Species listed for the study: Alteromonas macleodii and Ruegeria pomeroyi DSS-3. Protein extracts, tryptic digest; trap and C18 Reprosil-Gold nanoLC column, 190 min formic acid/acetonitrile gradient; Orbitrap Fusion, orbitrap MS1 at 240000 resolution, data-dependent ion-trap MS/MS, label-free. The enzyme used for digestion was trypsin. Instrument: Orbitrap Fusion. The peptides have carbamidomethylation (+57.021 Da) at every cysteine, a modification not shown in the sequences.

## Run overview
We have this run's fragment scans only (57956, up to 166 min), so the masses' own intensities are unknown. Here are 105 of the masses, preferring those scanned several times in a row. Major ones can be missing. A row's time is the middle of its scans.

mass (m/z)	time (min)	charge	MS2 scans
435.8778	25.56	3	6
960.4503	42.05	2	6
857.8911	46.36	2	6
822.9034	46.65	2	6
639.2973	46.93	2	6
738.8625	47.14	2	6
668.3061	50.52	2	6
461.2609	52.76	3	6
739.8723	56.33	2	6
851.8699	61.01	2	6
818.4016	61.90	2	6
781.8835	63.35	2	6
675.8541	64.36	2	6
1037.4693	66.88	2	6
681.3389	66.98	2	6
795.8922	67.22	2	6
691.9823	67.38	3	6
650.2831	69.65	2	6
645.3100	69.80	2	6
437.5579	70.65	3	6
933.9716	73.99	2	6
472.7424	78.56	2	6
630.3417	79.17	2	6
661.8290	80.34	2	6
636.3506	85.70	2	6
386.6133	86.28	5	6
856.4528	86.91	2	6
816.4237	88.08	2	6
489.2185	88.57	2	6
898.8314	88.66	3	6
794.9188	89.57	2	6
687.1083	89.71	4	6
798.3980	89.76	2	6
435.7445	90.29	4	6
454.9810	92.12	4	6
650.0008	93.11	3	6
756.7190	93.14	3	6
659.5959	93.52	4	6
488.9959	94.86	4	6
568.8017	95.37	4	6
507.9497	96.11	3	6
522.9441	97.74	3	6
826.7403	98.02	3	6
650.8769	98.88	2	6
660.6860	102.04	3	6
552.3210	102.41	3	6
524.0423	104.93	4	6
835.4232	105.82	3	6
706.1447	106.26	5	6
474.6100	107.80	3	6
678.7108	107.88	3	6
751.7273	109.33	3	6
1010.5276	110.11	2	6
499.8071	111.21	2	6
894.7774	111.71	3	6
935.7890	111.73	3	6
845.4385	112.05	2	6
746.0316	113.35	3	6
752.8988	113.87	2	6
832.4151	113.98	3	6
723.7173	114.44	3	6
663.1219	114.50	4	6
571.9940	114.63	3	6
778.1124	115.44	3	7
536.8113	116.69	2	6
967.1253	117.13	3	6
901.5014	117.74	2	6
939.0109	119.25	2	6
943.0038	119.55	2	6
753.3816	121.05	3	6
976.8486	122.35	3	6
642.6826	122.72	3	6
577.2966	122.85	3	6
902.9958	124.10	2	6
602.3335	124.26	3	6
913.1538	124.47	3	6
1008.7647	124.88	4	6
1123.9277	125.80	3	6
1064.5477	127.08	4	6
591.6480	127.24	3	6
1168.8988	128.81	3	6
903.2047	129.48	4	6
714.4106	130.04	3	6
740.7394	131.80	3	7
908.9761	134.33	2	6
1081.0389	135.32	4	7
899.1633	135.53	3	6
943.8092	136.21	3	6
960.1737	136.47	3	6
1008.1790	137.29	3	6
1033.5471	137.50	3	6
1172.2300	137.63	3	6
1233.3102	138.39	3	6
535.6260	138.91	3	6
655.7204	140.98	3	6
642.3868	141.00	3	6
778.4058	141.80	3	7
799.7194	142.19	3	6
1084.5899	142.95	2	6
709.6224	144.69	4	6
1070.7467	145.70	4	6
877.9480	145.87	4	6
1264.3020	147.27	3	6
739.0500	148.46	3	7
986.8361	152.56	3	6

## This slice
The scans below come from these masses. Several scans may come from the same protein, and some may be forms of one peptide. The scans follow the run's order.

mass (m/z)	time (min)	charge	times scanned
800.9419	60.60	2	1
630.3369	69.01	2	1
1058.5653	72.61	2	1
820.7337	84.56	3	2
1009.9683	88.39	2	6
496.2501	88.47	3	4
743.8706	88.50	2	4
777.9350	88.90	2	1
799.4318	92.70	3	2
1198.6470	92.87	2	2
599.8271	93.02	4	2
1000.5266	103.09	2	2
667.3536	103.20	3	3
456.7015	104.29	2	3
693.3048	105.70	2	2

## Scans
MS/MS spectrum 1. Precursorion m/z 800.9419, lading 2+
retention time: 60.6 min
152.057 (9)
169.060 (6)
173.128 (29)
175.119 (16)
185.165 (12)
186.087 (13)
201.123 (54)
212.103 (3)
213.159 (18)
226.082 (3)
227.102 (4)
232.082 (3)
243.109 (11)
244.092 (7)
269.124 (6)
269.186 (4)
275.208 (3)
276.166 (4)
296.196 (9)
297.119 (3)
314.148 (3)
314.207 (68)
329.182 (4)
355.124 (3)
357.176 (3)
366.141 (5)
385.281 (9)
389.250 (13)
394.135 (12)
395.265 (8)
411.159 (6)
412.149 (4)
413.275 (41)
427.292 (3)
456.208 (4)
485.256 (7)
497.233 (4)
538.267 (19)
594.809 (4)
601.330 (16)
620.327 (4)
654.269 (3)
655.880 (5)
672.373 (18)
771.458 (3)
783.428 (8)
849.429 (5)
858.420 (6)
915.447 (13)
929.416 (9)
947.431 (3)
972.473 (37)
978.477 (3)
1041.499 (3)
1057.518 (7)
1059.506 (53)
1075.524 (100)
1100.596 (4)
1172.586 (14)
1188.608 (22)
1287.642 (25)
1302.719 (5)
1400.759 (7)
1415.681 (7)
Annotated peaks:
m/z 275.208: y2 +KK
m/z 620.327: y5 +SEE
m/z 849.429: y7 +TQ
m/z 978.477: y8 +E
m/z 1075.524: y9 +P
m/z 538.267: y9^2+
m/z 1188.608: y10 +I
m/z 594.809: y10^2+
m/z 1400.759: y12 +IV
m/z 201.123: b2 +TV
m/z 314.207: b3 +I
m/z 413.275: b4 +V
m/z 1057.518: y9-18
m/z 296.196: b3-18
m/z 395.265: b4-18
m/z 173.128: a2
m/z 385.281: a4
m/z 185.165: internal VI-28
m/z 213.159: internal VI
m/z 227.102: internal PE
m/z 456.208: internal PETQ
Matches:
1. TVIVIPETQSEEKK 99%
Protein: Pyridoxal-phosphate dependent enzyme (SPO1921, Q5LS49)

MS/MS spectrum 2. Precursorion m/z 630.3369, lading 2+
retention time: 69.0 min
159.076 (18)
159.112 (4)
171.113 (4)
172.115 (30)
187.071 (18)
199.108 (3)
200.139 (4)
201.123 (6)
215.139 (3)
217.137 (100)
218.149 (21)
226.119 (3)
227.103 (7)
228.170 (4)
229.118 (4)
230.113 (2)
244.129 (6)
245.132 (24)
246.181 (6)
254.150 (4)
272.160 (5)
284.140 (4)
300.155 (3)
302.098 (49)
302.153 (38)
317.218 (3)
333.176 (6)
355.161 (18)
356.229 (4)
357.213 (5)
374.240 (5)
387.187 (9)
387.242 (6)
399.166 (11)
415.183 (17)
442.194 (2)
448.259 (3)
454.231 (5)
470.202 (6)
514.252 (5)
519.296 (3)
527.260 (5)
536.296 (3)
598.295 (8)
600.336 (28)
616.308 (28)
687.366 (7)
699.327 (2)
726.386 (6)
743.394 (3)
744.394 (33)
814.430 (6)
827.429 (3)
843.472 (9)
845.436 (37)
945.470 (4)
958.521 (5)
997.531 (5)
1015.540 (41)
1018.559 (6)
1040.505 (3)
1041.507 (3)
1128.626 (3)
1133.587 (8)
Annotated peaks:
m/z 246.181: y2 +VK
m/z 374.240: y3 +Q
m/z 600.336: y5 +PE
m/z 687.366: y6 +S
m/z 744.394: y7 +G
m/z 845.436: y8 +T
m/z 958.521: y9 +L
m/z 1015.540: y10 +G
m/z 1128.626: y11 +I
m/z 245.132: b2 +MI
m/z 302.153: b3 +G
m/z 228.170: y2-18
m/z 356.229: y3-18
m/z 357.213: y3-17
m/z 827.429: y8-18
m/z 997.531: y10-18
m/z 284.140: b3-18
m/z 217.137: a2
m/z 159.076: internal TG
m/z 171.113: internal IG
m/z 199.108: internal PE-28
m/z 215.139: internal LT
m/z 227.103: internal PE
m/z 254.150: internal GLT-18
m/z 272.160: internal GLT
m/z 355.161: internal PEQ
m/z 442.194: internal SPEQ
m/z 454.231: internal PEQV
Matches:
1. MIGLTGSPEQVK 99%
Protein: Regulatory protein SenC (senC, Q5LLQ6)

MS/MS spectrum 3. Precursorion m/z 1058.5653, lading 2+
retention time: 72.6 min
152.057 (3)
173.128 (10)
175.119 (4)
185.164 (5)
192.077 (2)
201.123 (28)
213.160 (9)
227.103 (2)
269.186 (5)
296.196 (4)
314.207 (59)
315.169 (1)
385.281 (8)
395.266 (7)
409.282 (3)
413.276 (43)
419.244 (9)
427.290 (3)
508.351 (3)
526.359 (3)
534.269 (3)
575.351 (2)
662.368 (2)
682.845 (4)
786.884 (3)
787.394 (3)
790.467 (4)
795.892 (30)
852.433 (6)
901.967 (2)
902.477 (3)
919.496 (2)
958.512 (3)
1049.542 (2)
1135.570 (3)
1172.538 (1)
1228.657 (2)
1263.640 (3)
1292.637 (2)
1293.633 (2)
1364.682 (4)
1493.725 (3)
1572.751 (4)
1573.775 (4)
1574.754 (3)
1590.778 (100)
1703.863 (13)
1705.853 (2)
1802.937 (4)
Relative to scan 1, this peptide measures about 515.25 Da heavier. Shared peaks include that scan's b2, b3 and b4. Shifted by that mass: scan 1's y2 to 790.467 (y6 here), y5 to 1135.570 (y9 here), y7 to 1364.682 (y11 here), y8 to 1493.725 (y12 here), y9 to 1590.778 (y13 here).
Annotated peaks:
m/z 175.119: y1 +R
m/z 419.244: y3 +ML
m/z 534.269: y4 +D
m/z 662.368: y5 +K
m/z 790.467: y6 +K
m/z 919.496: y7 +E
m/z 1135.570: y9 +SE
m/z 1263.640: y10 +Q
m/z 1364.682: y11 +T
m/z 682.845: y11^2+
m/z 1493.725: y12 +E
m/z 1590.778: y13 +P
m/z 795.892: y13^2+
m/z 1703.863: y14 +I
m/z 852.433: y14^2+
m/z 1802.937: y15 +V
m/z 901.967: y15^2+
m/z 958.512: y16^2+ +I
m/z 201.123: b2 +TV
m/z 314.207: b3 +I
m/z 413.276: b4 +V
m/z 526.359: b5 +I
m/z 902.477: y7-17
m/z 786.884: y13-18^2+
m/z 296.196: b3-18
m/z 395.266: b4-18
m/z 508.351: b5-18
m/z 173.128: a2
m/z 385.281: a4
m/z 185.164: internal VI-28
m/z 213.160: internal VI
m/z 227.103: internal PE
Matches:
1. TVIVIPETQSEEKKDMLR 99%
Protein: Pyridoxal-phosphate dependent enzyme (SPO1921, Q5LS49)

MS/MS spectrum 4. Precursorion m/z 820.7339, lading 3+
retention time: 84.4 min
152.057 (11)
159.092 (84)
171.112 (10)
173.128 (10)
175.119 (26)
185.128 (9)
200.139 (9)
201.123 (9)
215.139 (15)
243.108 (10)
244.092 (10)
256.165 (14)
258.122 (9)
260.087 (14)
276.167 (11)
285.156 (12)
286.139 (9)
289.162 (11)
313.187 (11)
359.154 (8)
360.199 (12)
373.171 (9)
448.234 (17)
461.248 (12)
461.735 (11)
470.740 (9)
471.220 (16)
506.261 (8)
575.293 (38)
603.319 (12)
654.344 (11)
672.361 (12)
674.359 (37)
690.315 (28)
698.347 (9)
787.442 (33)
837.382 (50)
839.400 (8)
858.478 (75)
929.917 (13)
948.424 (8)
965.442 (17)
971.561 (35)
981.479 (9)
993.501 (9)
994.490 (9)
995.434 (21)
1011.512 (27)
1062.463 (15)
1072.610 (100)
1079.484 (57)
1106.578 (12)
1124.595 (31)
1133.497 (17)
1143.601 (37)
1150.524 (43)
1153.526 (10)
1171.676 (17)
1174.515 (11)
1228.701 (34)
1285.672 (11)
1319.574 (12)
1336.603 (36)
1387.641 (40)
Annotated peaks:
m/z 175.119: y1 +R
m/z 289.162: y2 +N
m/z 360.199: y3 +A
m/z 461.248: y4 +T
m/z 575.293: y5 +N
m/z 690.315: y6 +D
m/z 837.382: y7 +F
m/z 965.442: y8 +Q
m/z 1079.484: y9 +N
m/z 1150.524: y10 +A
m/z 1336.603: y11 +W
m/z 672.361: b6
m/z 470.740: b9^2+ +PNG
m/z 1011.512: b10 +A
m/z 506.261: b10^2+
m/z 1124.595: b11 +I
m/z 948.424: y8-17
m/z 1062.463: y9-17
m/z 1133.497: y10-17
m/z 1319.574: y11-17
m/z 654.344: b6-18
m/z 461.735: b9-18^2+
m/z 993.501: b10-18
m/z 994.490: b10-17
m/z 1106.578: b11-18
m/z 215.139: a2
m/z 185.128: internal LA
m/z 200.139: internal AK
m/z 243.108: internal NQ
m/z 258.122: internal WA
m/z 159.092: immonium W
Matches:
1. ELAKTEPNGAIWANQFDNTANR 99%
Protein: Pyridoxal-phosphate dependent enzyme (SPO1921, Q5LS49)
Likely also present: VADQGVTIAIANSGGLR, 2+, precursor 821.45. Ions: b2 171.112, b3 286.139, b5 471.220, y6 603.319, y7 674.359, y8 787.442, y9 858.478, y10 971.561, y11 1072.610, y12 1171.676, y13 1228.701

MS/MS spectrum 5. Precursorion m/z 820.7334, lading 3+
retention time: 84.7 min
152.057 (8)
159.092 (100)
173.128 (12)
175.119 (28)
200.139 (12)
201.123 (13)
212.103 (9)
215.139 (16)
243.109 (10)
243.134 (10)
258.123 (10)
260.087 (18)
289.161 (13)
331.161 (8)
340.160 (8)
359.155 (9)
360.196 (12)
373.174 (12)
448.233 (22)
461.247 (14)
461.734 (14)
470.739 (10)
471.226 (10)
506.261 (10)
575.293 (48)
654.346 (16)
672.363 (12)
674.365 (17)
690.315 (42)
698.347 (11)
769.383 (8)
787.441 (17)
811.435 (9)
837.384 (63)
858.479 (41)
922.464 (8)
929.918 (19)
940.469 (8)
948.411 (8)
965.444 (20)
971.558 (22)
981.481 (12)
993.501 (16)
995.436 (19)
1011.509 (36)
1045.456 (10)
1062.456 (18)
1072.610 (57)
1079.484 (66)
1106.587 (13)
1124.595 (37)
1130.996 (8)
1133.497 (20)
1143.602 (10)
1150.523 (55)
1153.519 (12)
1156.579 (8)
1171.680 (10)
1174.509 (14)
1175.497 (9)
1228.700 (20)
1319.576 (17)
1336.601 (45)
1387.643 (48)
Same precursor as scan 4 and at about the same time. Recurring here: scan 4's y4, y5, y6, y7, y8, y9, y10 and y11.
Annotated peaks:
m/z 175.119: y1 +R
m/z 289.161: y2 +N
m/z 360.196: y3 +A
m/z 461.247: y4 +T
m/z 575.293: y5 +N
m/z 690.315: y6 +D
m/z 837.384: y7 +F
m/z 965.444: y8 +Q
m/z 1079.484: y9 +N
m/z 1150.523: y10 +A
m/z 1336.601: y11 +W
m/z 243.134: b2 +EL
m/z 940.469: b9
m/z 470.739: b9^2+
m/z 1011.509: b10 +A
m/z 506.261: b10^2+
m/z 1124.595: b11 +I
m/z 948.411: y8-17
m/z 1062.456: y9-17
m/z 1133.497: y10-17
m/z 1319.576: y11-17
m/z 654.346: b6-18
m/z 922.464: b9-18
m/z 461.734: b9-18^2+
m/z 993.501: b10-18
m/z 1106.587: b11-18
m/z 215.139: a2
m/z 200.139: internal AK
m/z 212.103: internal PN
m/z 243.109: internal NQ
m/z 258.123: internal WA
m/z 340.160: internal PNGA
m/z 159.092: immonium W
Matches:
1. ELAKTEPNGAIWANQFDNTANR 99%
Protein: Pyridoxal-phosphate dependent enzyme (SPO1921, Q5LS49)
Likely also present: VADQGVTIAIANSGGLR, 2+, precursor 821.45. Ions: y8 787.441, y9 858.479, y10 971.558, y11 1072.610, y12 1171.680, y13 1228.700

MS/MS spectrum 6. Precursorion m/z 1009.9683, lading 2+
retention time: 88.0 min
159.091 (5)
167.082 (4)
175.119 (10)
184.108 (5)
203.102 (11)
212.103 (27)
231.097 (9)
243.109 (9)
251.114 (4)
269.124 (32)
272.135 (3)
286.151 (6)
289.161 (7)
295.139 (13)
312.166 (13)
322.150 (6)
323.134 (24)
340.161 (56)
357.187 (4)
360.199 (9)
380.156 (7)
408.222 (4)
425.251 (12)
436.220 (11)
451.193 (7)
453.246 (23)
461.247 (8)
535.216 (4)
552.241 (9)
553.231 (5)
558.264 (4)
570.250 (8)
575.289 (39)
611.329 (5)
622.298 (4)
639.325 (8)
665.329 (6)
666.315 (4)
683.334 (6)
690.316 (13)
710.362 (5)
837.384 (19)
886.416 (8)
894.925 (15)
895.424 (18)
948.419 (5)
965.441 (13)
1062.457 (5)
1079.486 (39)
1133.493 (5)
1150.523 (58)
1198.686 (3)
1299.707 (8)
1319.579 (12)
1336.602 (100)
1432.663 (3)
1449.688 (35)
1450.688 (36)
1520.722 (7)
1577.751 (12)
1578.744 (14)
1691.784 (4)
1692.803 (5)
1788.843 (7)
Relative to scan 5, the neutral mass is about 441.26 Da lighter. Recurring here: scan 5's y4, y5, y6, y7, y8, y9, y10 and y11. Shifted by that mass: that scan's b10 to 570.250 (b6 here), b11 to 683.334 (b7 here).
Annotated peaks:
m/z 175.119: y1 +R
m/z 289.161: y2 +N
m/z 360.199: y3 +A
m/z 461.247: y4 +T
m/z 575.289: y5 +N
m/z 690.316: y6 +D
m/z 837.384: y7 +F
m/z 965.441: y8 +Q
m/z 1079.486: y9 +N
m/z 1150.523: y10 +A
m/z 1336.602: y11 +W
m/z 1449.688: y12 +I
m/z 1520.722: y13 +A
m/z 1577.751: y14 +G
m/z 1691.784: y15 +N
m/z 1788.843: y16 +P
m/z 894.925: y16^2+
m/z 231.097: b2 +TE
m/z 570.250: b6
m/z 683.334: b7 +I
m/z 272.135: y2-17
m/z 558.264: y5-17
m/z 948.419: y8-17
m/z 1062.457: y9-17
m/z 1133.493: y10-17
m/z 1319.579: y11-17
m/z 1432.663: y12-17
m/z 886.416: y16-17^2+
m/z 552.241: b6-18
m/z 665.329: b7-18
m/z 666.315: b7-17
m/z 203.102: a2
m/z 184.108: internal PN-28
m/z 212.103: internal PN
m/z 243.109: internal NQ
m/z 269.124: internal PNG
m/z 340.161: internal PNGA
m/z 453.246: internal PNGAI
m/z 639.325: internal PNGAIW
m/z 159.091: immonium W
m/z 895.424: y16^2+ M+1
m/z 1450.688: y12 M+1
m/z 1578.744: y14 M+1
Matches:
1. TEPNGAIWANQFDNTANR 99%
Protein: Pyridoxal-phosphate dependent enzyme (SPO1921, Q5LS49)

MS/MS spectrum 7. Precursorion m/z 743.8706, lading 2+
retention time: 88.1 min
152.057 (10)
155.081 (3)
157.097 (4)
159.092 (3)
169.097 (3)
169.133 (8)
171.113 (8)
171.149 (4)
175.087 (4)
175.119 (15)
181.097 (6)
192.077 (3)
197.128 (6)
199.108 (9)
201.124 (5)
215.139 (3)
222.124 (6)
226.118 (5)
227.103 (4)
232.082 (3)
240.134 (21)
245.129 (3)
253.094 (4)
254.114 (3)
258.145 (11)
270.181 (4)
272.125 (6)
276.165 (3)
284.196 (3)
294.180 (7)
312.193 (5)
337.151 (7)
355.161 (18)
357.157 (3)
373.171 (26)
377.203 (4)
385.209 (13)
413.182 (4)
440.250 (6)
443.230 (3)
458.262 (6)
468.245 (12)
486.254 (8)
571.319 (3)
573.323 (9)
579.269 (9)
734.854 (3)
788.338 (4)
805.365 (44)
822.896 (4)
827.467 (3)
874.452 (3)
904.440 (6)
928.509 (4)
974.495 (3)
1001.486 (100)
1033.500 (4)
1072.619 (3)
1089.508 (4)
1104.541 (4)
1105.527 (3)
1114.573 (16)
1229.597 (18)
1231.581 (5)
Annotated peaks:
m/z 175.119: y1 +R
m/z 579.269: y4 +WMS
m/z 805.365: y6 +PE
m/z 904.440: y7 +V
m/z 1001.486: y8 +P
m/z 1114.573: y9 +L
m/z 1229.597: y10 +D
m/z 258.145: b2 +EK
m/z 373.171: b3 +D
m/z 486.254: b4 +L
m/z 788.338: y6-17
m/z 240.134: b2-18
m/z 355.161: b3-18
m/z 468.245: b4-18
m/z 458.262: a4
m/z 169.133: internal PV-28
m/z 197.128: internal PV
m/z 199.108: internal PE-28
m/z 227.103: internal PE
m/z 294.180: internal PVP
m/z 413.182: internal PEW
m/z 159.092: immonium W
Matches:
1. EKDLPVPEWMSR 99%
Protein: Pyridoxal-phosphate dependent enzyme (SPO1921, Q5LS49)

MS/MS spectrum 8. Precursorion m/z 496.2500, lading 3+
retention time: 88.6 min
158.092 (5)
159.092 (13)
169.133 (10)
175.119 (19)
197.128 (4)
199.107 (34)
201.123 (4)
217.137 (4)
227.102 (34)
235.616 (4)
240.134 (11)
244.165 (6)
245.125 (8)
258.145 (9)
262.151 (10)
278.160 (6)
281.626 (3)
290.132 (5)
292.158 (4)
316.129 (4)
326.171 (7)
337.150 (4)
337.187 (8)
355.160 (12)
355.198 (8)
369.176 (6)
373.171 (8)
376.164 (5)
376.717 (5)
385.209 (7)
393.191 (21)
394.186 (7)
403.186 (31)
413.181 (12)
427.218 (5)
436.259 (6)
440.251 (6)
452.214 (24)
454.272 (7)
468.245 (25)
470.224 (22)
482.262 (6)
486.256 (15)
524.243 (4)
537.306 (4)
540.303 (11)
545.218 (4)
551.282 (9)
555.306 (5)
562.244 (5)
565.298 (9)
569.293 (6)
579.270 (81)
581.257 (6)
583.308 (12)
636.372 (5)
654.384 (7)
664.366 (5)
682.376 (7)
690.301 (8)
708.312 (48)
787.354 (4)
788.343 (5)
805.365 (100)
The same neutral mass as scan 7, in a different charge state. Shared peaks include that scan's b2, b3, b4, y1, y4 and y6.
Annotated peaks:
m/z 175.119: y1 +R
m/z 262.151: y2 +S
m/z 393.191: y3 +M
m/z 579.270: y4 +W
m/z 708.312: y5 +E
m/z 805.365: y6 +P
m/z 403.186: y6^2+
m/z 258.145: b2 +EK
m/z 373.171: b3 +D
m/z 486.256: b4 +L
m/z 583.308: b5 +P
m/z 292.158: b5^2+
m/z 682.376: b6 +V
m/z 158.092: y1-17
m/z 245.125: y2-17
m/z 376.164: y3-17
m/z 562.244: y4-17
m/z 281.626: y4-17^2+
m/z 690.301: y5-18
m/z 787.354: y6-18
m/z 788.343: y6-17
m/z 240.134: b2-18
m/z 355.160: b3-18
m/z 468.245: b4-18
m/z 565.298: b5-18
m/z 664.366: b6-18
m/z 654.384: a6
m/z 169.133: internal PV-28
m/z 197.128: internal PV
m/z 199.107: internal PE-28
m/z 227.102: internal PE
m/z 316.129: internal EW
m/z 326.171: internal DLP
m/z 413.181: internal PEW
m/z 159.092: immonium W
Matches:
1. EKDLPVPEWMSR 99%
Protein: Pyridoxal-phosphate dependent enzyme (SPO1921, Q5LS49)

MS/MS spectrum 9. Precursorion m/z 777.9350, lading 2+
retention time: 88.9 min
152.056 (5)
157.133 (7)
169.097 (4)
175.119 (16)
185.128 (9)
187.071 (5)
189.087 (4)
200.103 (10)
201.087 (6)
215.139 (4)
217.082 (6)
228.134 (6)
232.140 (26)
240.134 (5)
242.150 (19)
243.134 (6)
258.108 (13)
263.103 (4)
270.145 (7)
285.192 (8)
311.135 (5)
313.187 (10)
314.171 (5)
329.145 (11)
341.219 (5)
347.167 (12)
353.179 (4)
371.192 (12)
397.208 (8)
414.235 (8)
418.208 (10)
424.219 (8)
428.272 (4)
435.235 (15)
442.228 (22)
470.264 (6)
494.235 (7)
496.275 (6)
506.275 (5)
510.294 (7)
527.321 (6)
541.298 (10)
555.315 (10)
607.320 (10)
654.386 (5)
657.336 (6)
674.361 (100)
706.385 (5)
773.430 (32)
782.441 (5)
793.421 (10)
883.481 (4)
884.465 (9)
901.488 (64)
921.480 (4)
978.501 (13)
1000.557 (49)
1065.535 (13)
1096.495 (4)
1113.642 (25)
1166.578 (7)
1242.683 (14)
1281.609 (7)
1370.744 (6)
Annotated peaks:
m/z 175.119: y1 +R
m/z 435.235: y3 +PY
m/z 506.275: y4 +A
m/z 674.361: y6 +PA
m/z 773.430: y7 +V
m/z 901.488: y8 +Q
m/z 1000.557: y9 +V
m/z 1113.642: y10 +L
m/z 1242.683: y11 +E
m/z 1370.744: y13 +GA
m/z 185.128: b2 +LA
m/z 242.150: b3 +G
m/z 313.187: b4 +A
m/z 442.228: b5 +E
m/z 555.315: b6 +L
m/z 654.386: b7 +V
m/z 782.441: b8 +Q
m/z 418.208: y3-17
m/z 657.336: y6-17
m/z 884.465: y8-17
m/z 424.219: b5-18
m/z 157.133: a2
m/z 285.192: a4
m/z 414.235: a5
m/z 527.321: a6
m/z 169.097: internal PA
m/z 200.103: internal AGA
m/z 201.087: internal AE
m/z 215.139: internal EL-28
m/z 228.134: internal VQ
m/z 240.134: internal PAA
m/z 243.134: internal EL
m/z 258.108: internal GAE
m/z 314.171: internal AEL
m/z 329.145: internal AGAE
m/z 341.219: internal LVQ
m/z 371.192: internal GAEL
m/z 470.264: internal ELVQ
Matches:
1. LAGAELVQVPAAPYR 99%
Protein: Pyridoxal-phosphate dependent enzyme (SPO1921, Q5LS49)
Likely also present: AGFDTSGQSVLFDGR, 2+, precursor 778.87. Ions: y2 232.140, y3 347.167, y4 494.235, y5 607.320, y6 706.385, y7 793.421, y8 921.480, y9 978.501, y10 1065.535, y11 1166.578, y12 1281.609

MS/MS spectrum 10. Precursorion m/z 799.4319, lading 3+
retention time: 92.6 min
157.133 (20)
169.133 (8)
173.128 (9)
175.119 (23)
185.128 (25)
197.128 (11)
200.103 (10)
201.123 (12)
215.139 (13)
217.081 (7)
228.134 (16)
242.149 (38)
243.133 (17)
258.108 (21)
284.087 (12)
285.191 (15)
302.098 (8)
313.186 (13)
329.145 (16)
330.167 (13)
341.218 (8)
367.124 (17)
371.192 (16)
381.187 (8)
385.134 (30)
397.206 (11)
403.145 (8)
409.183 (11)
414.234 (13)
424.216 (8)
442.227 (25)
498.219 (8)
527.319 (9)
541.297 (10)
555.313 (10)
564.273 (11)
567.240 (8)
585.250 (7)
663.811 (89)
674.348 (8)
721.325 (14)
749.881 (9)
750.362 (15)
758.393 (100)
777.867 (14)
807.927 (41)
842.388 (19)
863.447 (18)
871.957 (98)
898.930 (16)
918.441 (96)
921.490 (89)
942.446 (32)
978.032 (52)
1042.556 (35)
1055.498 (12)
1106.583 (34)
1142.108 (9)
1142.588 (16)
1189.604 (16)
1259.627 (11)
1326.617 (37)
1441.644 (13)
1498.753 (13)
Relative to scan 9, this peptide measures about 841.42 Da heavier. Recurring here: that scan's b2, b3, b4, b5, b6 and y1.
Annotated peaks:
m/z 175.119: y1 +R
m/z 674.348: y11^2+
m/z 758.393: y13^2+ +PA
m/z 807.927: y14^2+ +V
m/z 871.957: y15^2+ +Q
m/z 921.490: y16^2+ +V
m/z 978.032: y17^2+ +L
m/z 1042.556: y18^2+ +E
m/z 1106.583: y20^2+ +GA
m/z 1142.108: y21^2+ +A
m/z 185.128: b2 +LA
m/z 242.149: b3 +G
m/z 313.186: b4 +A
m/z 442.227: b5 +E
m/z 555.313: b6 +L
m/z 1259.627: y10-17
m/z 1498.753: y13-17
m/z 749.881: y13-17^2+
m/z 863.447: y15-17^2+
m/z 424.216: b5-18
m/z 157.133: a2
m/z 285.191: a4
m/z 414.234: a5
m/z 527.319: a6
m/z 169.133: internal VP-28
m/z 197.128: internal VP
m/z 200.103: internal AGA
m/z 215.139: internal EL-28
m/z 228.134: internal VQ
m/z 243.133: internal EL
m/z 258.108: internal GAE
m/z 329.145: internal AGAE
m/z 341.218: internal LVQ
m/z 371.192: internal GAEL
Matches:
1. LAGAELVQVPAAPYRNPNNFVR 99%
Protein: Pyridoxal-phosphate dependent enzyme (SPO1921, Q5LS49)
Likely also present: EGDTLSLEIDPSSHPAWTGGSSR, 3+, precursor 800.37. Ions: b3 302.098, b4 403.145, y6 564.273, y9 918.441, y10 1055.498, y13 1326.617, y14 1441.644

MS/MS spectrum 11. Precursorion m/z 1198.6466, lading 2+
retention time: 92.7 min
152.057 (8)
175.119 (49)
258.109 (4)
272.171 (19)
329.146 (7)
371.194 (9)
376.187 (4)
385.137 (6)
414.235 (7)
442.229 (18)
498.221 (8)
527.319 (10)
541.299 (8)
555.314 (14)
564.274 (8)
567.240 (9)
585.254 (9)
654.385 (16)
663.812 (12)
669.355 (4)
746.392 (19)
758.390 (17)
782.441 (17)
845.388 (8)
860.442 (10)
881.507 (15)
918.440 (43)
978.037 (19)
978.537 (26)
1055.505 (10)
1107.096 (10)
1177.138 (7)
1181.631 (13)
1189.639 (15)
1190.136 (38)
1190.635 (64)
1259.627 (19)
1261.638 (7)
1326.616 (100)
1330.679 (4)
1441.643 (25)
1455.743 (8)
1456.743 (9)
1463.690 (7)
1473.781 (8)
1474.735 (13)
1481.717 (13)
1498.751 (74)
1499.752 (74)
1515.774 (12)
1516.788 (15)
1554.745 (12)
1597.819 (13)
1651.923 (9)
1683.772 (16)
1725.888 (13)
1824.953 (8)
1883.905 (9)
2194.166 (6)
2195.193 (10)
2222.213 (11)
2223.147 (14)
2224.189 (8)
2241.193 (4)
The same neutral mass as scan 10, at another charge and at about the same time. Shared peaks include scan 10's b5, b6, y1, y13^2+ and y17^2+.
Annotated peaks:
m/z 175.119: y1 +R
m/z 746.392: y6
m/z 860.442: y7 +N
m/z 1515.774: y13
m/z 758.390: y13^2+
m/z 978.037: y17^2+
m/z 442.229: b5
m/z 555.314: b6 +L
m/z 654.385: b7 +V
m/z 782.441: b8 +Q
m/z 881.507: b9 +V
m/z 1259.627: y10-17
m/z 1330.679: y11-17
m/z 1498.751: y13-17
m/z 1597.819: y14-17
m/z 1725.888: y15-17
m/z 1824.953: y16-17
m/z 2194.166: y20-18
m/z 414.235: a5
m/z 527.319: a6
m/z 1189.639: p-18^2+
m/z 1190.136: p-17^2+
m/z 258.109: internal GAE
m/z 329.146: internal AGAE
m/z 371.194: internal GAEL
m/z 978.537: y17^2+ M+1
m/z 1190.635: p-17^2+ M+1
m/z 1499.752: y13-17 M+1
m/z 1516.788: y13 M+1
Matches:
1. LAGAELVQVPAAPYRNPNNFVR 90%
Protein: Pyridoxal-phosphate dependent enzyme (SPO1921, Q5LS49)

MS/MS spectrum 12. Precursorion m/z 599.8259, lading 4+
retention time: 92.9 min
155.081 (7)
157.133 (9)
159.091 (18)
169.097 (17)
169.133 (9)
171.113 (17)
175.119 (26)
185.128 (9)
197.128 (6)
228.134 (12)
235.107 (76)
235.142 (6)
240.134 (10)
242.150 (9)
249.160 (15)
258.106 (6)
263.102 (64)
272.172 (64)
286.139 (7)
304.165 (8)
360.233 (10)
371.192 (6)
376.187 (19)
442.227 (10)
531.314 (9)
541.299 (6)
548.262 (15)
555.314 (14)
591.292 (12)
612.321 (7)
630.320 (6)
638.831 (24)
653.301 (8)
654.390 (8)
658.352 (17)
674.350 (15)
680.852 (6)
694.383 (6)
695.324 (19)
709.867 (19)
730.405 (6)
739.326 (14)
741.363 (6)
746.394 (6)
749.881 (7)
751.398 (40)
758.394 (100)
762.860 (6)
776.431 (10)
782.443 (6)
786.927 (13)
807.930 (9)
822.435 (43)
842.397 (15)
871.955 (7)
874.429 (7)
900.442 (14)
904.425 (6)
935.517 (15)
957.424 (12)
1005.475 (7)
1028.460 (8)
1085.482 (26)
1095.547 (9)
The same neutral mass as scan 10, in a different charge state and at about the same time. Recurring here: scan 10's b3, b5, b6, y1, y11^2+, y13^2+, y14^2+ and y15^2+.
Annotated peaks:
m/z 175.119: y1 +R
m/z 746.394: y6
m/z 638.831: y10^2+
m/z 674.350: y11^2+ +A
m/z 709.867: y12^2+ +A
m/z 758.394: y13^2+ +P
m/z 807.930: y14^2+ +V
m/z 871.955: y15^2+ +Q
m/z 185.128: b2 +LA
m/z 242.150: b3 +G
m/z 442.227: b5 +AE
m/z 555.314: b6 +L
m/z 782.443: b8 +VQ
m/z 630.320: y10-17^2+
m/z 749.881: y13-17^2+
m/z 157.133: a2
m/z 240.134: internal PAA
m/z 258.106: internal GAE
m/z 371.192: internal GAEL
Matches:
1. LAGAELVQVPAAPYRNPNNFVR 99%
Protein: Pyridoxal-phosphate dependent enzyme (SPO1921, Q5LS49)
Likely also present: VGFVYVGPVGDGGWTYEHDKGR, 4+, precursor 599.54. Ions: b3 304.165, y3 360.233, y5 612.321, y6 741.363, y7 904.425, y8 1005.475

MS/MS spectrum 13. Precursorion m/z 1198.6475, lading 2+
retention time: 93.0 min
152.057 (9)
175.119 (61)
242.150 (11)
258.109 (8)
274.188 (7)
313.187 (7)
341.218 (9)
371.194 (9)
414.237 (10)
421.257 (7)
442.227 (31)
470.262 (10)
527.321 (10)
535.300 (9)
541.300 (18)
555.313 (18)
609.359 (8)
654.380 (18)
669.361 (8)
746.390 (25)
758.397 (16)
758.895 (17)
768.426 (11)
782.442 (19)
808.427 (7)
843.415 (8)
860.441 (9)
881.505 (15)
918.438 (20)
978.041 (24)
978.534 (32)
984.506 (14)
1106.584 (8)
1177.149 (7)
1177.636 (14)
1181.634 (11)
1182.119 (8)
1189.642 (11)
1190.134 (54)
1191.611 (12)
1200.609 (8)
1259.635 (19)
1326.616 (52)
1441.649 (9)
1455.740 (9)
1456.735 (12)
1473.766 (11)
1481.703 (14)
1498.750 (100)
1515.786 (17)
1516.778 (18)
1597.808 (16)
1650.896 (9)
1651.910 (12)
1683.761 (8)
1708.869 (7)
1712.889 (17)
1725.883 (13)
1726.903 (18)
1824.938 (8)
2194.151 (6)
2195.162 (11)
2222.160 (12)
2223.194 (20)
The same precursor as scan 11 and at about the same time. Shared peaks include that scan's b8, b9, y1, y6, y7, y13, y13^2+ and y17^2+.
Annotated peaks:
m/z 175.119: y1 +R
m/z 274.188: y2 +V
m/z 421.257: y3 +F
m/z 535.300: y4 +N
m/z 746.390: y6 +PN
m/z 860.441: y7 +N
m/z 1515.786: y13
m/z 758.397: y13^2+
m/z 978.041: y17^2+
m/z 1106.584: y20^2+ +GAE
m/z 242.150: b3 +LAG
m/z 313.187: b4 +A
m/z 442.227: b5 +E
m/z 555.313: b6 +L
m/z 654.380: b7 +V
m/z 782.442: b8 +Q
m/z 881.505: b9 +V
m/z 1650.896: b16
m/z 2222.160: b21
m/z 843.415: y7-17
m/z 1259.635: y10-17
m/z 1498.750: y13-17
m/z 1597.808: y14-17
m/z 1725.883: y15-17
m/z 1824.938: y16-17
m/z 2194.151: y20-18
m/z 2195.162: y20-17
m/z 414.237: a5
m/z 527.321: a6
m/z 1189.642: p-18^2+
m/z 1190.134: p-17^2+
m/z 258.109: internal GAE
m/z 341.218: internal LVQ
m/z 371.194: internal GAEL
m/z 470.262: internal ELVQ
m/z 758.895: y13^2+ M+1
m/z 978.534: y17^2+ M+1
m/z 1516.778: y13 M+1
m/z 1651.910: b16 M+1
Matches:
1. LAGAELVQVPAAPYRNPNNFVR 99%
Protein: Pyridoxal-phosphate dependent enzyme (SPO1921, Q5LS49)

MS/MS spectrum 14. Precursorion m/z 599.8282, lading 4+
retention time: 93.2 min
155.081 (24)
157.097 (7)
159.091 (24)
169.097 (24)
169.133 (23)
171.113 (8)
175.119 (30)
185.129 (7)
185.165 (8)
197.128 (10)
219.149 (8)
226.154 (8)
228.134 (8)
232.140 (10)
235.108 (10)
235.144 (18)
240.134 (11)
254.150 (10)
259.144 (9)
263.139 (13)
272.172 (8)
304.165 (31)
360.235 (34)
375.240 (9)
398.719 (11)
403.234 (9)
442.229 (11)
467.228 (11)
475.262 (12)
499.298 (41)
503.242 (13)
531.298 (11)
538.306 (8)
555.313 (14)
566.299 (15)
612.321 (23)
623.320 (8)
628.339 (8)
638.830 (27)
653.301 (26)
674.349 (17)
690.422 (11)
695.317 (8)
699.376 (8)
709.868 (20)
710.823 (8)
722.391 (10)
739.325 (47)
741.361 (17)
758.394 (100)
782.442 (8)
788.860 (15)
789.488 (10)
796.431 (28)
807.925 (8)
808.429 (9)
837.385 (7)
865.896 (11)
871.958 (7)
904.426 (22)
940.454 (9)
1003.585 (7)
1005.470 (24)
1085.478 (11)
The same neutral mass as scan 13, in a different charge state and at about the same time. The peaks in common include scan 13's b5, b6, b8, y1 and y13^2+.
Annotated peaks:
m/z 175.119: y1 +R
m/z 638.830: y10^2+
m/z 674.349: y11^2+ +A
m/z 709.868: y12^2+ +A
m/z 758.394: y13^2+ +P
m/z 807.925: y14^2+ +V
m/z 871.958: y15^2+ +Q
m/z 185.129: b2 +LA
m/z 442.229: b5 +GAE
m/z 555.313: b6 +L
m/z 782.442: b8 +VQ
m/z 240.134: internal PAA
m/z 808.429: y14^2+ M+1
Matches:
1. LAGAELVQVPAAPYRNPNNFVR 90%
Protein: Pyridoxal-phosphate dependent enzyme (SPO1921, Q5LS49)
Likely also present: VGFVYVGPVGDGGWTYEHDKGR, 4+, precursor 599.54. Ions: b2 157.097, y2 232.140, b3 304.165, y3 360.235, b4 403.234, y4 475.262, b5 566.299, y5 612.321, b7 722.391, y6 741.361, y7 904.426, y8 1005.470

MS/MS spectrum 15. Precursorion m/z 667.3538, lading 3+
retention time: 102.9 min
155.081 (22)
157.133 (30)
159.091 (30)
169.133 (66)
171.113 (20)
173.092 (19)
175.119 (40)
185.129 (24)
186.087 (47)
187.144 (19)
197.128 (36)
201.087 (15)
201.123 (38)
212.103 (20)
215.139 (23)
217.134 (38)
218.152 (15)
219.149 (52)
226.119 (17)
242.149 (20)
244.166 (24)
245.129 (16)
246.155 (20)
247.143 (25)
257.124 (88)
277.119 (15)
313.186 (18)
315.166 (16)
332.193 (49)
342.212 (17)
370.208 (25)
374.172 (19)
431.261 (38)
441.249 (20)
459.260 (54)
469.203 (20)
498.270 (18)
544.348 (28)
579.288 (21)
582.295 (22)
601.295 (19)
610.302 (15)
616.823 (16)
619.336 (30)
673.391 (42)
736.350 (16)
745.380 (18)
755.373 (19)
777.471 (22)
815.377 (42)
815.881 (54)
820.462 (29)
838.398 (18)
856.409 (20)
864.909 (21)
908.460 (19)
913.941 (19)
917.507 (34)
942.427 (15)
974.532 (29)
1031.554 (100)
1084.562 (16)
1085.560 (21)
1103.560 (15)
Annotated peaks:
m/z 218.152: y2 +AK
m/z 332.193: y3 +N
m/z 431.261: y4 +V
m/z 544.348: y5 +L
m/z 673.391: y6 +E
m/z 820.462: y7 +F
m/z 917.507: y8 +P
m/z 459.260: y8^2+
m/z 974.532: y9 +G
m/z 1031.554: y10 +G
m/z 257.124: b3 +AGQ
m/z 370.208: b4 +I
m/z 441.249: b5 +A
m/z 498.270: b6 +G
m/z 755.373: b9 +GAE
m/z 856.409: b10 +T
m/z 201.123: y2-17
m/z 315.166: y3-17
m/z 838.398: b10-18
m/z 342.212: a4
m/z 186.087: internal AGG
m/z 212.103: internal GGP
m/z 242.149: internal IAG
m/z 313.186: internal QIA
m/z 374.172: internal PFE
Matches:
1. AGQIAGGAETIGGPFELVNAK 99%
Protein: Regulatory protein SenC (senC, Q5LLQ6)

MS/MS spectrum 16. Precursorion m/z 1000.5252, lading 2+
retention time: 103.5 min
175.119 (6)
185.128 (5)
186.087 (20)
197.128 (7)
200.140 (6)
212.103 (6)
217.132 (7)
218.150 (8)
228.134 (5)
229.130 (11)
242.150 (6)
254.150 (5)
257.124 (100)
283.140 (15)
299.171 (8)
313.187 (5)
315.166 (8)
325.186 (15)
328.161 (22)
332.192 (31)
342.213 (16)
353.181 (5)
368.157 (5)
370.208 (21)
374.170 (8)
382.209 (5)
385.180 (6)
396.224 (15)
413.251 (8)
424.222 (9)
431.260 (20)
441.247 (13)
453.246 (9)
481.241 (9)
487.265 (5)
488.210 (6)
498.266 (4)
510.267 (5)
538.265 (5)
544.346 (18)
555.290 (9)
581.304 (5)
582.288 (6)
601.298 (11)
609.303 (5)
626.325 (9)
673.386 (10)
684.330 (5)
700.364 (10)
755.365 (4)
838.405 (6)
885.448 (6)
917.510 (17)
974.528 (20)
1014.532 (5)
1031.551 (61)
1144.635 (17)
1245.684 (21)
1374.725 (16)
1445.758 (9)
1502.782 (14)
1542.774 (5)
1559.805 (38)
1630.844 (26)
The same neutral mass as scan 15, at another charge. Shared peaks include that scan's y2, y3, y4, y5, y6, y8, y9 and y10.
Annotated peaks:
m/z 218.150: y2 +AK
m/z 332.192: y3 +N
m/z 431.260: y4 +V
m/z 544.346: y5 +L
m/z 673.386: y6 +E
m/z 917.510: y8 +PF
m/z 974.528: y9 +G
m/z 1031.551: y10 +G
m/z 1144.635: y11 +I
m/z 1245.684: y12 +T
m/z 1374.725: y13 +E
m/z 1445.758: y14 +A
m/z 1502.782: y15 +G
m/z 1559.805: y16 +G
m/z 1630.844: y17 +A
m/z 257.124: b3 +AGQ
m/z 370.208: b4 +I
m/z 441.247: b5 +A
m/z 498.266: b6 +G
m/z 555.290: b7 +G
m/z 626.325: b8 +A
m/z 755.365: b9 +E
m/z 200.140: y2-18
m/z 315.166: y3-17
m/z 413.251: y4-18
m/z 1014.532: y10-17
m/z 1542.774: y16-17
m/z 353.181: b4-17
m/z 424.222: b5-17
m/z 481.241: b6-17
m/z 538.265: b7-17
m/z 609.303: b8-17
m/z 838.405: b10-18
m/z 229.130: a3
m/z 342.213: a4
m/z 185.128: internal IA
m/z 186.087: internal GQ
m/z 212.103: internal GGP
m/z 228.134: internal IGG
m/z 242.150: internal QI
m/z 299.171: internal GQI
m/z 313.187: internal QIA
m/z 325.186: internal IGGP
m/z 374.170: internal PFE
m/z 700.364: internal PFELVN
Matches:
1. AGQIAGGAETIGGPFELVNAK 99%
Protein: Regulatory protein SenC (senC, Q5LLQ6)

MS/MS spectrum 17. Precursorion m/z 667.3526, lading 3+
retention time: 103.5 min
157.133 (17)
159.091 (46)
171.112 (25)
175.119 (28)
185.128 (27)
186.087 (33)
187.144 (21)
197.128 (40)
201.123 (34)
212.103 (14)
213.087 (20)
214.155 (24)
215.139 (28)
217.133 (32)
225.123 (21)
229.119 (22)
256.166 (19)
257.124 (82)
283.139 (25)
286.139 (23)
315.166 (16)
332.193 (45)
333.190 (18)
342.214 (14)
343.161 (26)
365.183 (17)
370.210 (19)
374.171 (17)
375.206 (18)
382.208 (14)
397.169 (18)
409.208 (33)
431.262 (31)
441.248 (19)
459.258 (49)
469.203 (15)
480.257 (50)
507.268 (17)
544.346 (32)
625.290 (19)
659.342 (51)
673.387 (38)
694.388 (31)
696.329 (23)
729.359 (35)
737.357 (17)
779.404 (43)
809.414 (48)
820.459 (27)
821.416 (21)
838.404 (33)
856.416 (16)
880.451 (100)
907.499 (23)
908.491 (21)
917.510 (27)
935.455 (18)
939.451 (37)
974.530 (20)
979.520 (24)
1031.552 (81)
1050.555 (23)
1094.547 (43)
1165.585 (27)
Same neutral mass as scan 16, at another charge and at about the same time. Shared peaks include that scan's b5, y3, y4, y5, y6, y8, y9 and y10.
Annotated peaks:
m/z 332.193: y3 +NAK
m/z 431.262: y4 +V
m/z 544.346: y5 +L
m/z 673.387: y6 +E
m/z 820.459: y7 +F
m/z 917.510: y8 +P
m/z 459.258: y8^2+
m/z 974.530: y9 +G
m/z 1031.552: y10 +G
m/z 257.124: b3 +AGQ
m/z 370.210: b4 +I
m/z 441.248: b5 +A
m/z 856.416: b10
m/z 201.123: y2-17
m/z 315.166: y3-17
m/z 480.257: b6-18
m/z 737.357: b9-18
m/z 838.404: b10-18
m/z 342.214: a4
m/z 186.087: internal AGG
m/z 212.103: internal GGP
m/z 374.171: internal PFE
Matches:
1. AGQIAGGAETIGGPFELVNAK 99%
Protein: Regulatory protein SenC (senC, Q5LLQ6)

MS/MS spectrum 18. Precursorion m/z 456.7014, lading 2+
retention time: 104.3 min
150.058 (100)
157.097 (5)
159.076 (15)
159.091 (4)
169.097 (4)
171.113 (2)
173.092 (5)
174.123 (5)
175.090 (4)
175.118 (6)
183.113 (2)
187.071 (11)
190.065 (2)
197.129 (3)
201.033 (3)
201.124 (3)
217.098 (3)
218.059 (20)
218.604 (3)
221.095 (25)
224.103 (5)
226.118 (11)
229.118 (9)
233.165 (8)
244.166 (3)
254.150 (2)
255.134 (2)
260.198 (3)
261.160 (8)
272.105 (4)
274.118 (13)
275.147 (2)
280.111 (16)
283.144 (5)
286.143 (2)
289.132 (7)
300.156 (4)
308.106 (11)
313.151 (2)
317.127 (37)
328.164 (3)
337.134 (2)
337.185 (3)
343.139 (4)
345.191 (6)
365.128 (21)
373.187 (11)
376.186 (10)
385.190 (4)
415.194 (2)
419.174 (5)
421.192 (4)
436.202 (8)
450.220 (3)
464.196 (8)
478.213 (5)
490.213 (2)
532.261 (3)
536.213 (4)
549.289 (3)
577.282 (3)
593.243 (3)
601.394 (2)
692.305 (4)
Annotated peaks:
m/z 150.058: y1 +M
m/z 221.095: y2 +A
m/z 157.097: b2 +VG
m/z 317.127: b3 +C
m/z 464.196: b4 +F
m/z 577.282: b5 +L
m/z 692.305: b6 +D
m/z 289.132: a3
m/z 436.202: a4
m/z 549.289: a5
m/z 300.156: internal LDA
m/z 365.128: internal GCF
m/z 376.186: internal FLD
m/z 421.192: internal CFL
m/z 478.213: internal GCFL
Matches:
1. VGCFLDAM 99%
Protein: Regulatory protein SenC (senC, Q5LLQ6)

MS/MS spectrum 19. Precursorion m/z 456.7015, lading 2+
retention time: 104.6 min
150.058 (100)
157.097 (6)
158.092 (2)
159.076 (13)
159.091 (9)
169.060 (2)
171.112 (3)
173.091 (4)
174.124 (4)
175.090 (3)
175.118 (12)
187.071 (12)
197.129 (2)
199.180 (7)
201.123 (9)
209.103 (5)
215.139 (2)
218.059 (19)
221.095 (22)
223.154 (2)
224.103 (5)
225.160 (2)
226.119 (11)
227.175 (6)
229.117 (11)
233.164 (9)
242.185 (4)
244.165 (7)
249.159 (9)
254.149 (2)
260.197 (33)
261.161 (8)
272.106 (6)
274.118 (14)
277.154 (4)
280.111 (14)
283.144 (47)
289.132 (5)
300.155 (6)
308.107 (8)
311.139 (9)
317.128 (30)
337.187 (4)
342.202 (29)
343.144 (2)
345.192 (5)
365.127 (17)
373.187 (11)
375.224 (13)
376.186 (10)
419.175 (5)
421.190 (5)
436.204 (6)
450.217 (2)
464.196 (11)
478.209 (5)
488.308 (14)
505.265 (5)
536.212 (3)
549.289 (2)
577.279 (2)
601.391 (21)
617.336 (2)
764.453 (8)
The same precursor as scan 18 and at about the same time. Recurring here: that scan's b2, b3, b4, b5, y1 and y2.
Annotated peaks:
m/z 150.058: y1 +M
m/z 221.095: y2 +A
m/z 157.097: b2 +VG
m/z 317.128: b3 +C
m/z 464.196: b4 +F
m/z 577.279: b5 +L
m/z 289.132: a3
m/z 436.204: a4
m/z 549.289: a5
m/z 300.155: internal LDA
m/z 365.127: internal GCF
m/z 376.186: internal FLD
m/z 421.190: internal CFL
m/z 478.209: internal GCFL
Matches:
1. VGCFLDAM 99%
Protein: Regulatory protein SenC (senC, Q5LLQ6)

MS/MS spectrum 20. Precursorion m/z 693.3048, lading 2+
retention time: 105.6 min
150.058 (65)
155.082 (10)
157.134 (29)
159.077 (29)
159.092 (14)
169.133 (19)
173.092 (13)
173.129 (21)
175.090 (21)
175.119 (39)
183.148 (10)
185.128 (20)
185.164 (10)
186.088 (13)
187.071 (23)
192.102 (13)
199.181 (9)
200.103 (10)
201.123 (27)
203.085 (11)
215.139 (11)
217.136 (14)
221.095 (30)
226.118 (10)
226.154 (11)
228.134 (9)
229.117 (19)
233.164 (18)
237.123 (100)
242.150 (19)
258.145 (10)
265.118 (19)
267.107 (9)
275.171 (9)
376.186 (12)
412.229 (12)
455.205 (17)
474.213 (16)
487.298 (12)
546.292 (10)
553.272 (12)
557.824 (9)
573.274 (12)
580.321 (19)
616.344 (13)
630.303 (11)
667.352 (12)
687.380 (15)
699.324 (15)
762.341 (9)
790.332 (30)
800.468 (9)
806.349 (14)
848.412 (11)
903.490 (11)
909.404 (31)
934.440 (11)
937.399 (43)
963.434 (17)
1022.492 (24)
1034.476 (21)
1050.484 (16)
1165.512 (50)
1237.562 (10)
Relative to scan 19, the neutral mass is about 473.21 Da heavier. Recurring here: that scan's y1 and y2. Moved by the same mass: that scan's b2 to 630.303 (b6 here), b3 to 790.332 (b7 here), b4 to 937.399 (b8 here), b5 to 1050.484 (b9 here).
Annotated peaks:
m/z 150.058: y1 +M
m/z 221.095: y2 +A
m/z 203.085: b2 +MA
m/z 474.213: b4 +DR
m/z 630.303: b6 +VG
m/z 790.332: b7 +C
m/z 937.399: b8 +F
m/z 1050.484: b9 +L
m/z 1165.512: b10 +D
m/z 175.090: a2
m/z 762.341: a7
m/z 909.404: a8
m/z 1022.492: a9
m/z 376.186: internal FLD
Matches:
1. MADRVGCFLDAM 99%
Protein: Regulatory protein SenC (senC, Q5LLQ6)

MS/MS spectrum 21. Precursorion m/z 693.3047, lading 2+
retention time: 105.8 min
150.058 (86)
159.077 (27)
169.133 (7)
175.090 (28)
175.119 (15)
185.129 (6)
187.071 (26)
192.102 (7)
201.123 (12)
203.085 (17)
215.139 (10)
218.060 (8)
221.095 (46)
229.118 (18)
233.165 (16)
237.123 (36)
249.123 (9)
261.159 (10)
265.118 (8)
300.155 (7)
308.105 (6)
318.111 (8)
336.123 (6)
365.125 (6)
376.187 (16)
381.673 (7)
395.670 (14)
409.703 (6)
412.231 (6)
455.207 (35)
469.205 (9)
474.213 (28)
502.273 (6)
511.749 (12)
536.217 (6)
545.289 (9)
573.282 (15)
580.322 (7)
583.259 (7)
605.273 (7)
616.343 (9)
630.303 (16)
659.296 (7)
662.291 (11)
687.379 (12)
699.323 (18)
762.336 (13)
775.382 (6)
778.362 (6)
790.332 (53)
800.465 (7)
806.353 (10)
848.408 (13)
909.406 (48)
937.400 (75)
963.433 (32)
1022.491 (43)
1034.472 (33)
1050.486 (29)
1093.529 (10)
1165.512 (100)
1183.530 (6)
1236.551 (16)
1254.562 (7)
Same precursor as scan 20 and at about the same time. Shared peaks include that scan's b4, b6, b7, b8, b9, b10, y1 and y2.
Annotated peaks:
m/z 150.058: y1 +M
m/z 221.095: y2 +A
m/z 336.123: y3 +D
m/z 1183.530: y10
m/z 1254.562: y11 +A
m/z 203.085: b2 +MA
m/z 318.111: b3 +D
m/z 474.213: b4 +R
m/z 573.282: b5 +V
m/z 630.303: b6 +G
m/z 790.332: b7 +C
m/z 395.670: b7^2+
m/z 937.400: b8 +F
m/z 469.205: b8^2+
m/z 1050.486: b9 +L
m/z 1165.512: b10 +D
m/z 583.259: b10^2+
m/z 1236.551: b11 +A
m/z 175.090: a2
m/z 545.289: a5
m/z 762.336: a7
m/z 909.406: a8
m/z 1022.491: a9
m/z 159.077: internal AD-28
m/z 187.071: internal AD
m/z 201.123: internal LD-28
m/z 218.060: internal GC
m/z 229.118: internal LD
m/z 233.165: internal FL-28
m/z 261.159: internal FL
m/z 300.155: internal LDA
m/z 308.105: internal CF
m/z 365.125: internal GCF
m/z 376.187: internal FLD
m/z 536.217: internal CFLD
Matches:
1. MADRVGCFLDAM 99%
Protein: Regulatory protein SenC (senC, Q5LLQ6)

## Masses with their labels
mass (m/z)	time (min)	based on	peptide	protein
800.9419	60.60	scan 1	TVIVIPETQSEEKK	Pyridoxal-phosphate dependent enzyme (Q5LS49)
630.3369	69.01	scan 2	MIGLTGSPEQVK	senC
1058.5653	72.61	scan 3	TVIVIPETQSEEKKDMLR	Pyridoxal-phosphate dependent enzyme (Q5LS49)
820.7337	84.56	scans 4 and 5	ELAKTEPNGAIWANQFDNTANR	Pyridoxal-phosphate dependent enzyme (Q5LS49)
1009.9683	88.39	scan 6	TEPNGAIWANQFDNTANR	Pyridoxal-phosphate dependent enzyme (Q5LS49)
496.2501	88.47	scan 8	EKDLPVPEWMSR	Pyridoxal-phosphate dependent enzyme (Q5LS49)
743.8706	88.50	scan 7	EKDLPVPEWMSR	Pyridoxal-phosphate dependent enzyme (Q5LS49)
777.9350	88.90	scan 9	LAGAELVQVPAAPYR	Pyridoxal-phosphate dependent enzyme (Q5LS49)
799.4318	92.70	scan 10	LAGAELVQVPAAPYRNPNNFVR	Pyridoxal-phosphate dependent enzyme (Q5LS49)
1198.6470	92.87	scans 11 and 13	LAGAELVQVPAAPYRNPNNFVR	Pyridoxal-phosphate dependent enzyme (Q5LS49)
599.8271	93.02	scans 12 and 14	LAGAELVQVPAAPYRNPNNFVR	Pyridoxal-phosphate dependent enzyme (Q5LS49)
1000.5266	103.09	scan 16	AGQIAGGAETIGGPFELVNAK	senC
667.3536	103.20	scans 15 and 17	AGQIAGGAETIGGPFELVNAK	senC
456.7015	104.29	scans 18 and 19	VGCFLDAM	senC
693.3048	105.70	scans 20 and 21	MADRVGCFLDAM	senC

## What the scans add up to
- Scans 1, 3, 4, 5, 6, 7, 8, 9, 10, 11, 12, 13 and 14: 7 peptides of Pyridoxal-phosphate dependent enzyme (SPO1921, Q5LS49). These scans cover residues 90-129, 137-158 and 321-332 of its 344 residues.
- Scans 2, 15, 16, 17, 18, 19, 20 and 21: 4 peptides of Regulatory protein SenC (senC, Q5LLQ6). These scans cover residues 38-58, 134-145 and 195-206 of its 206 residues.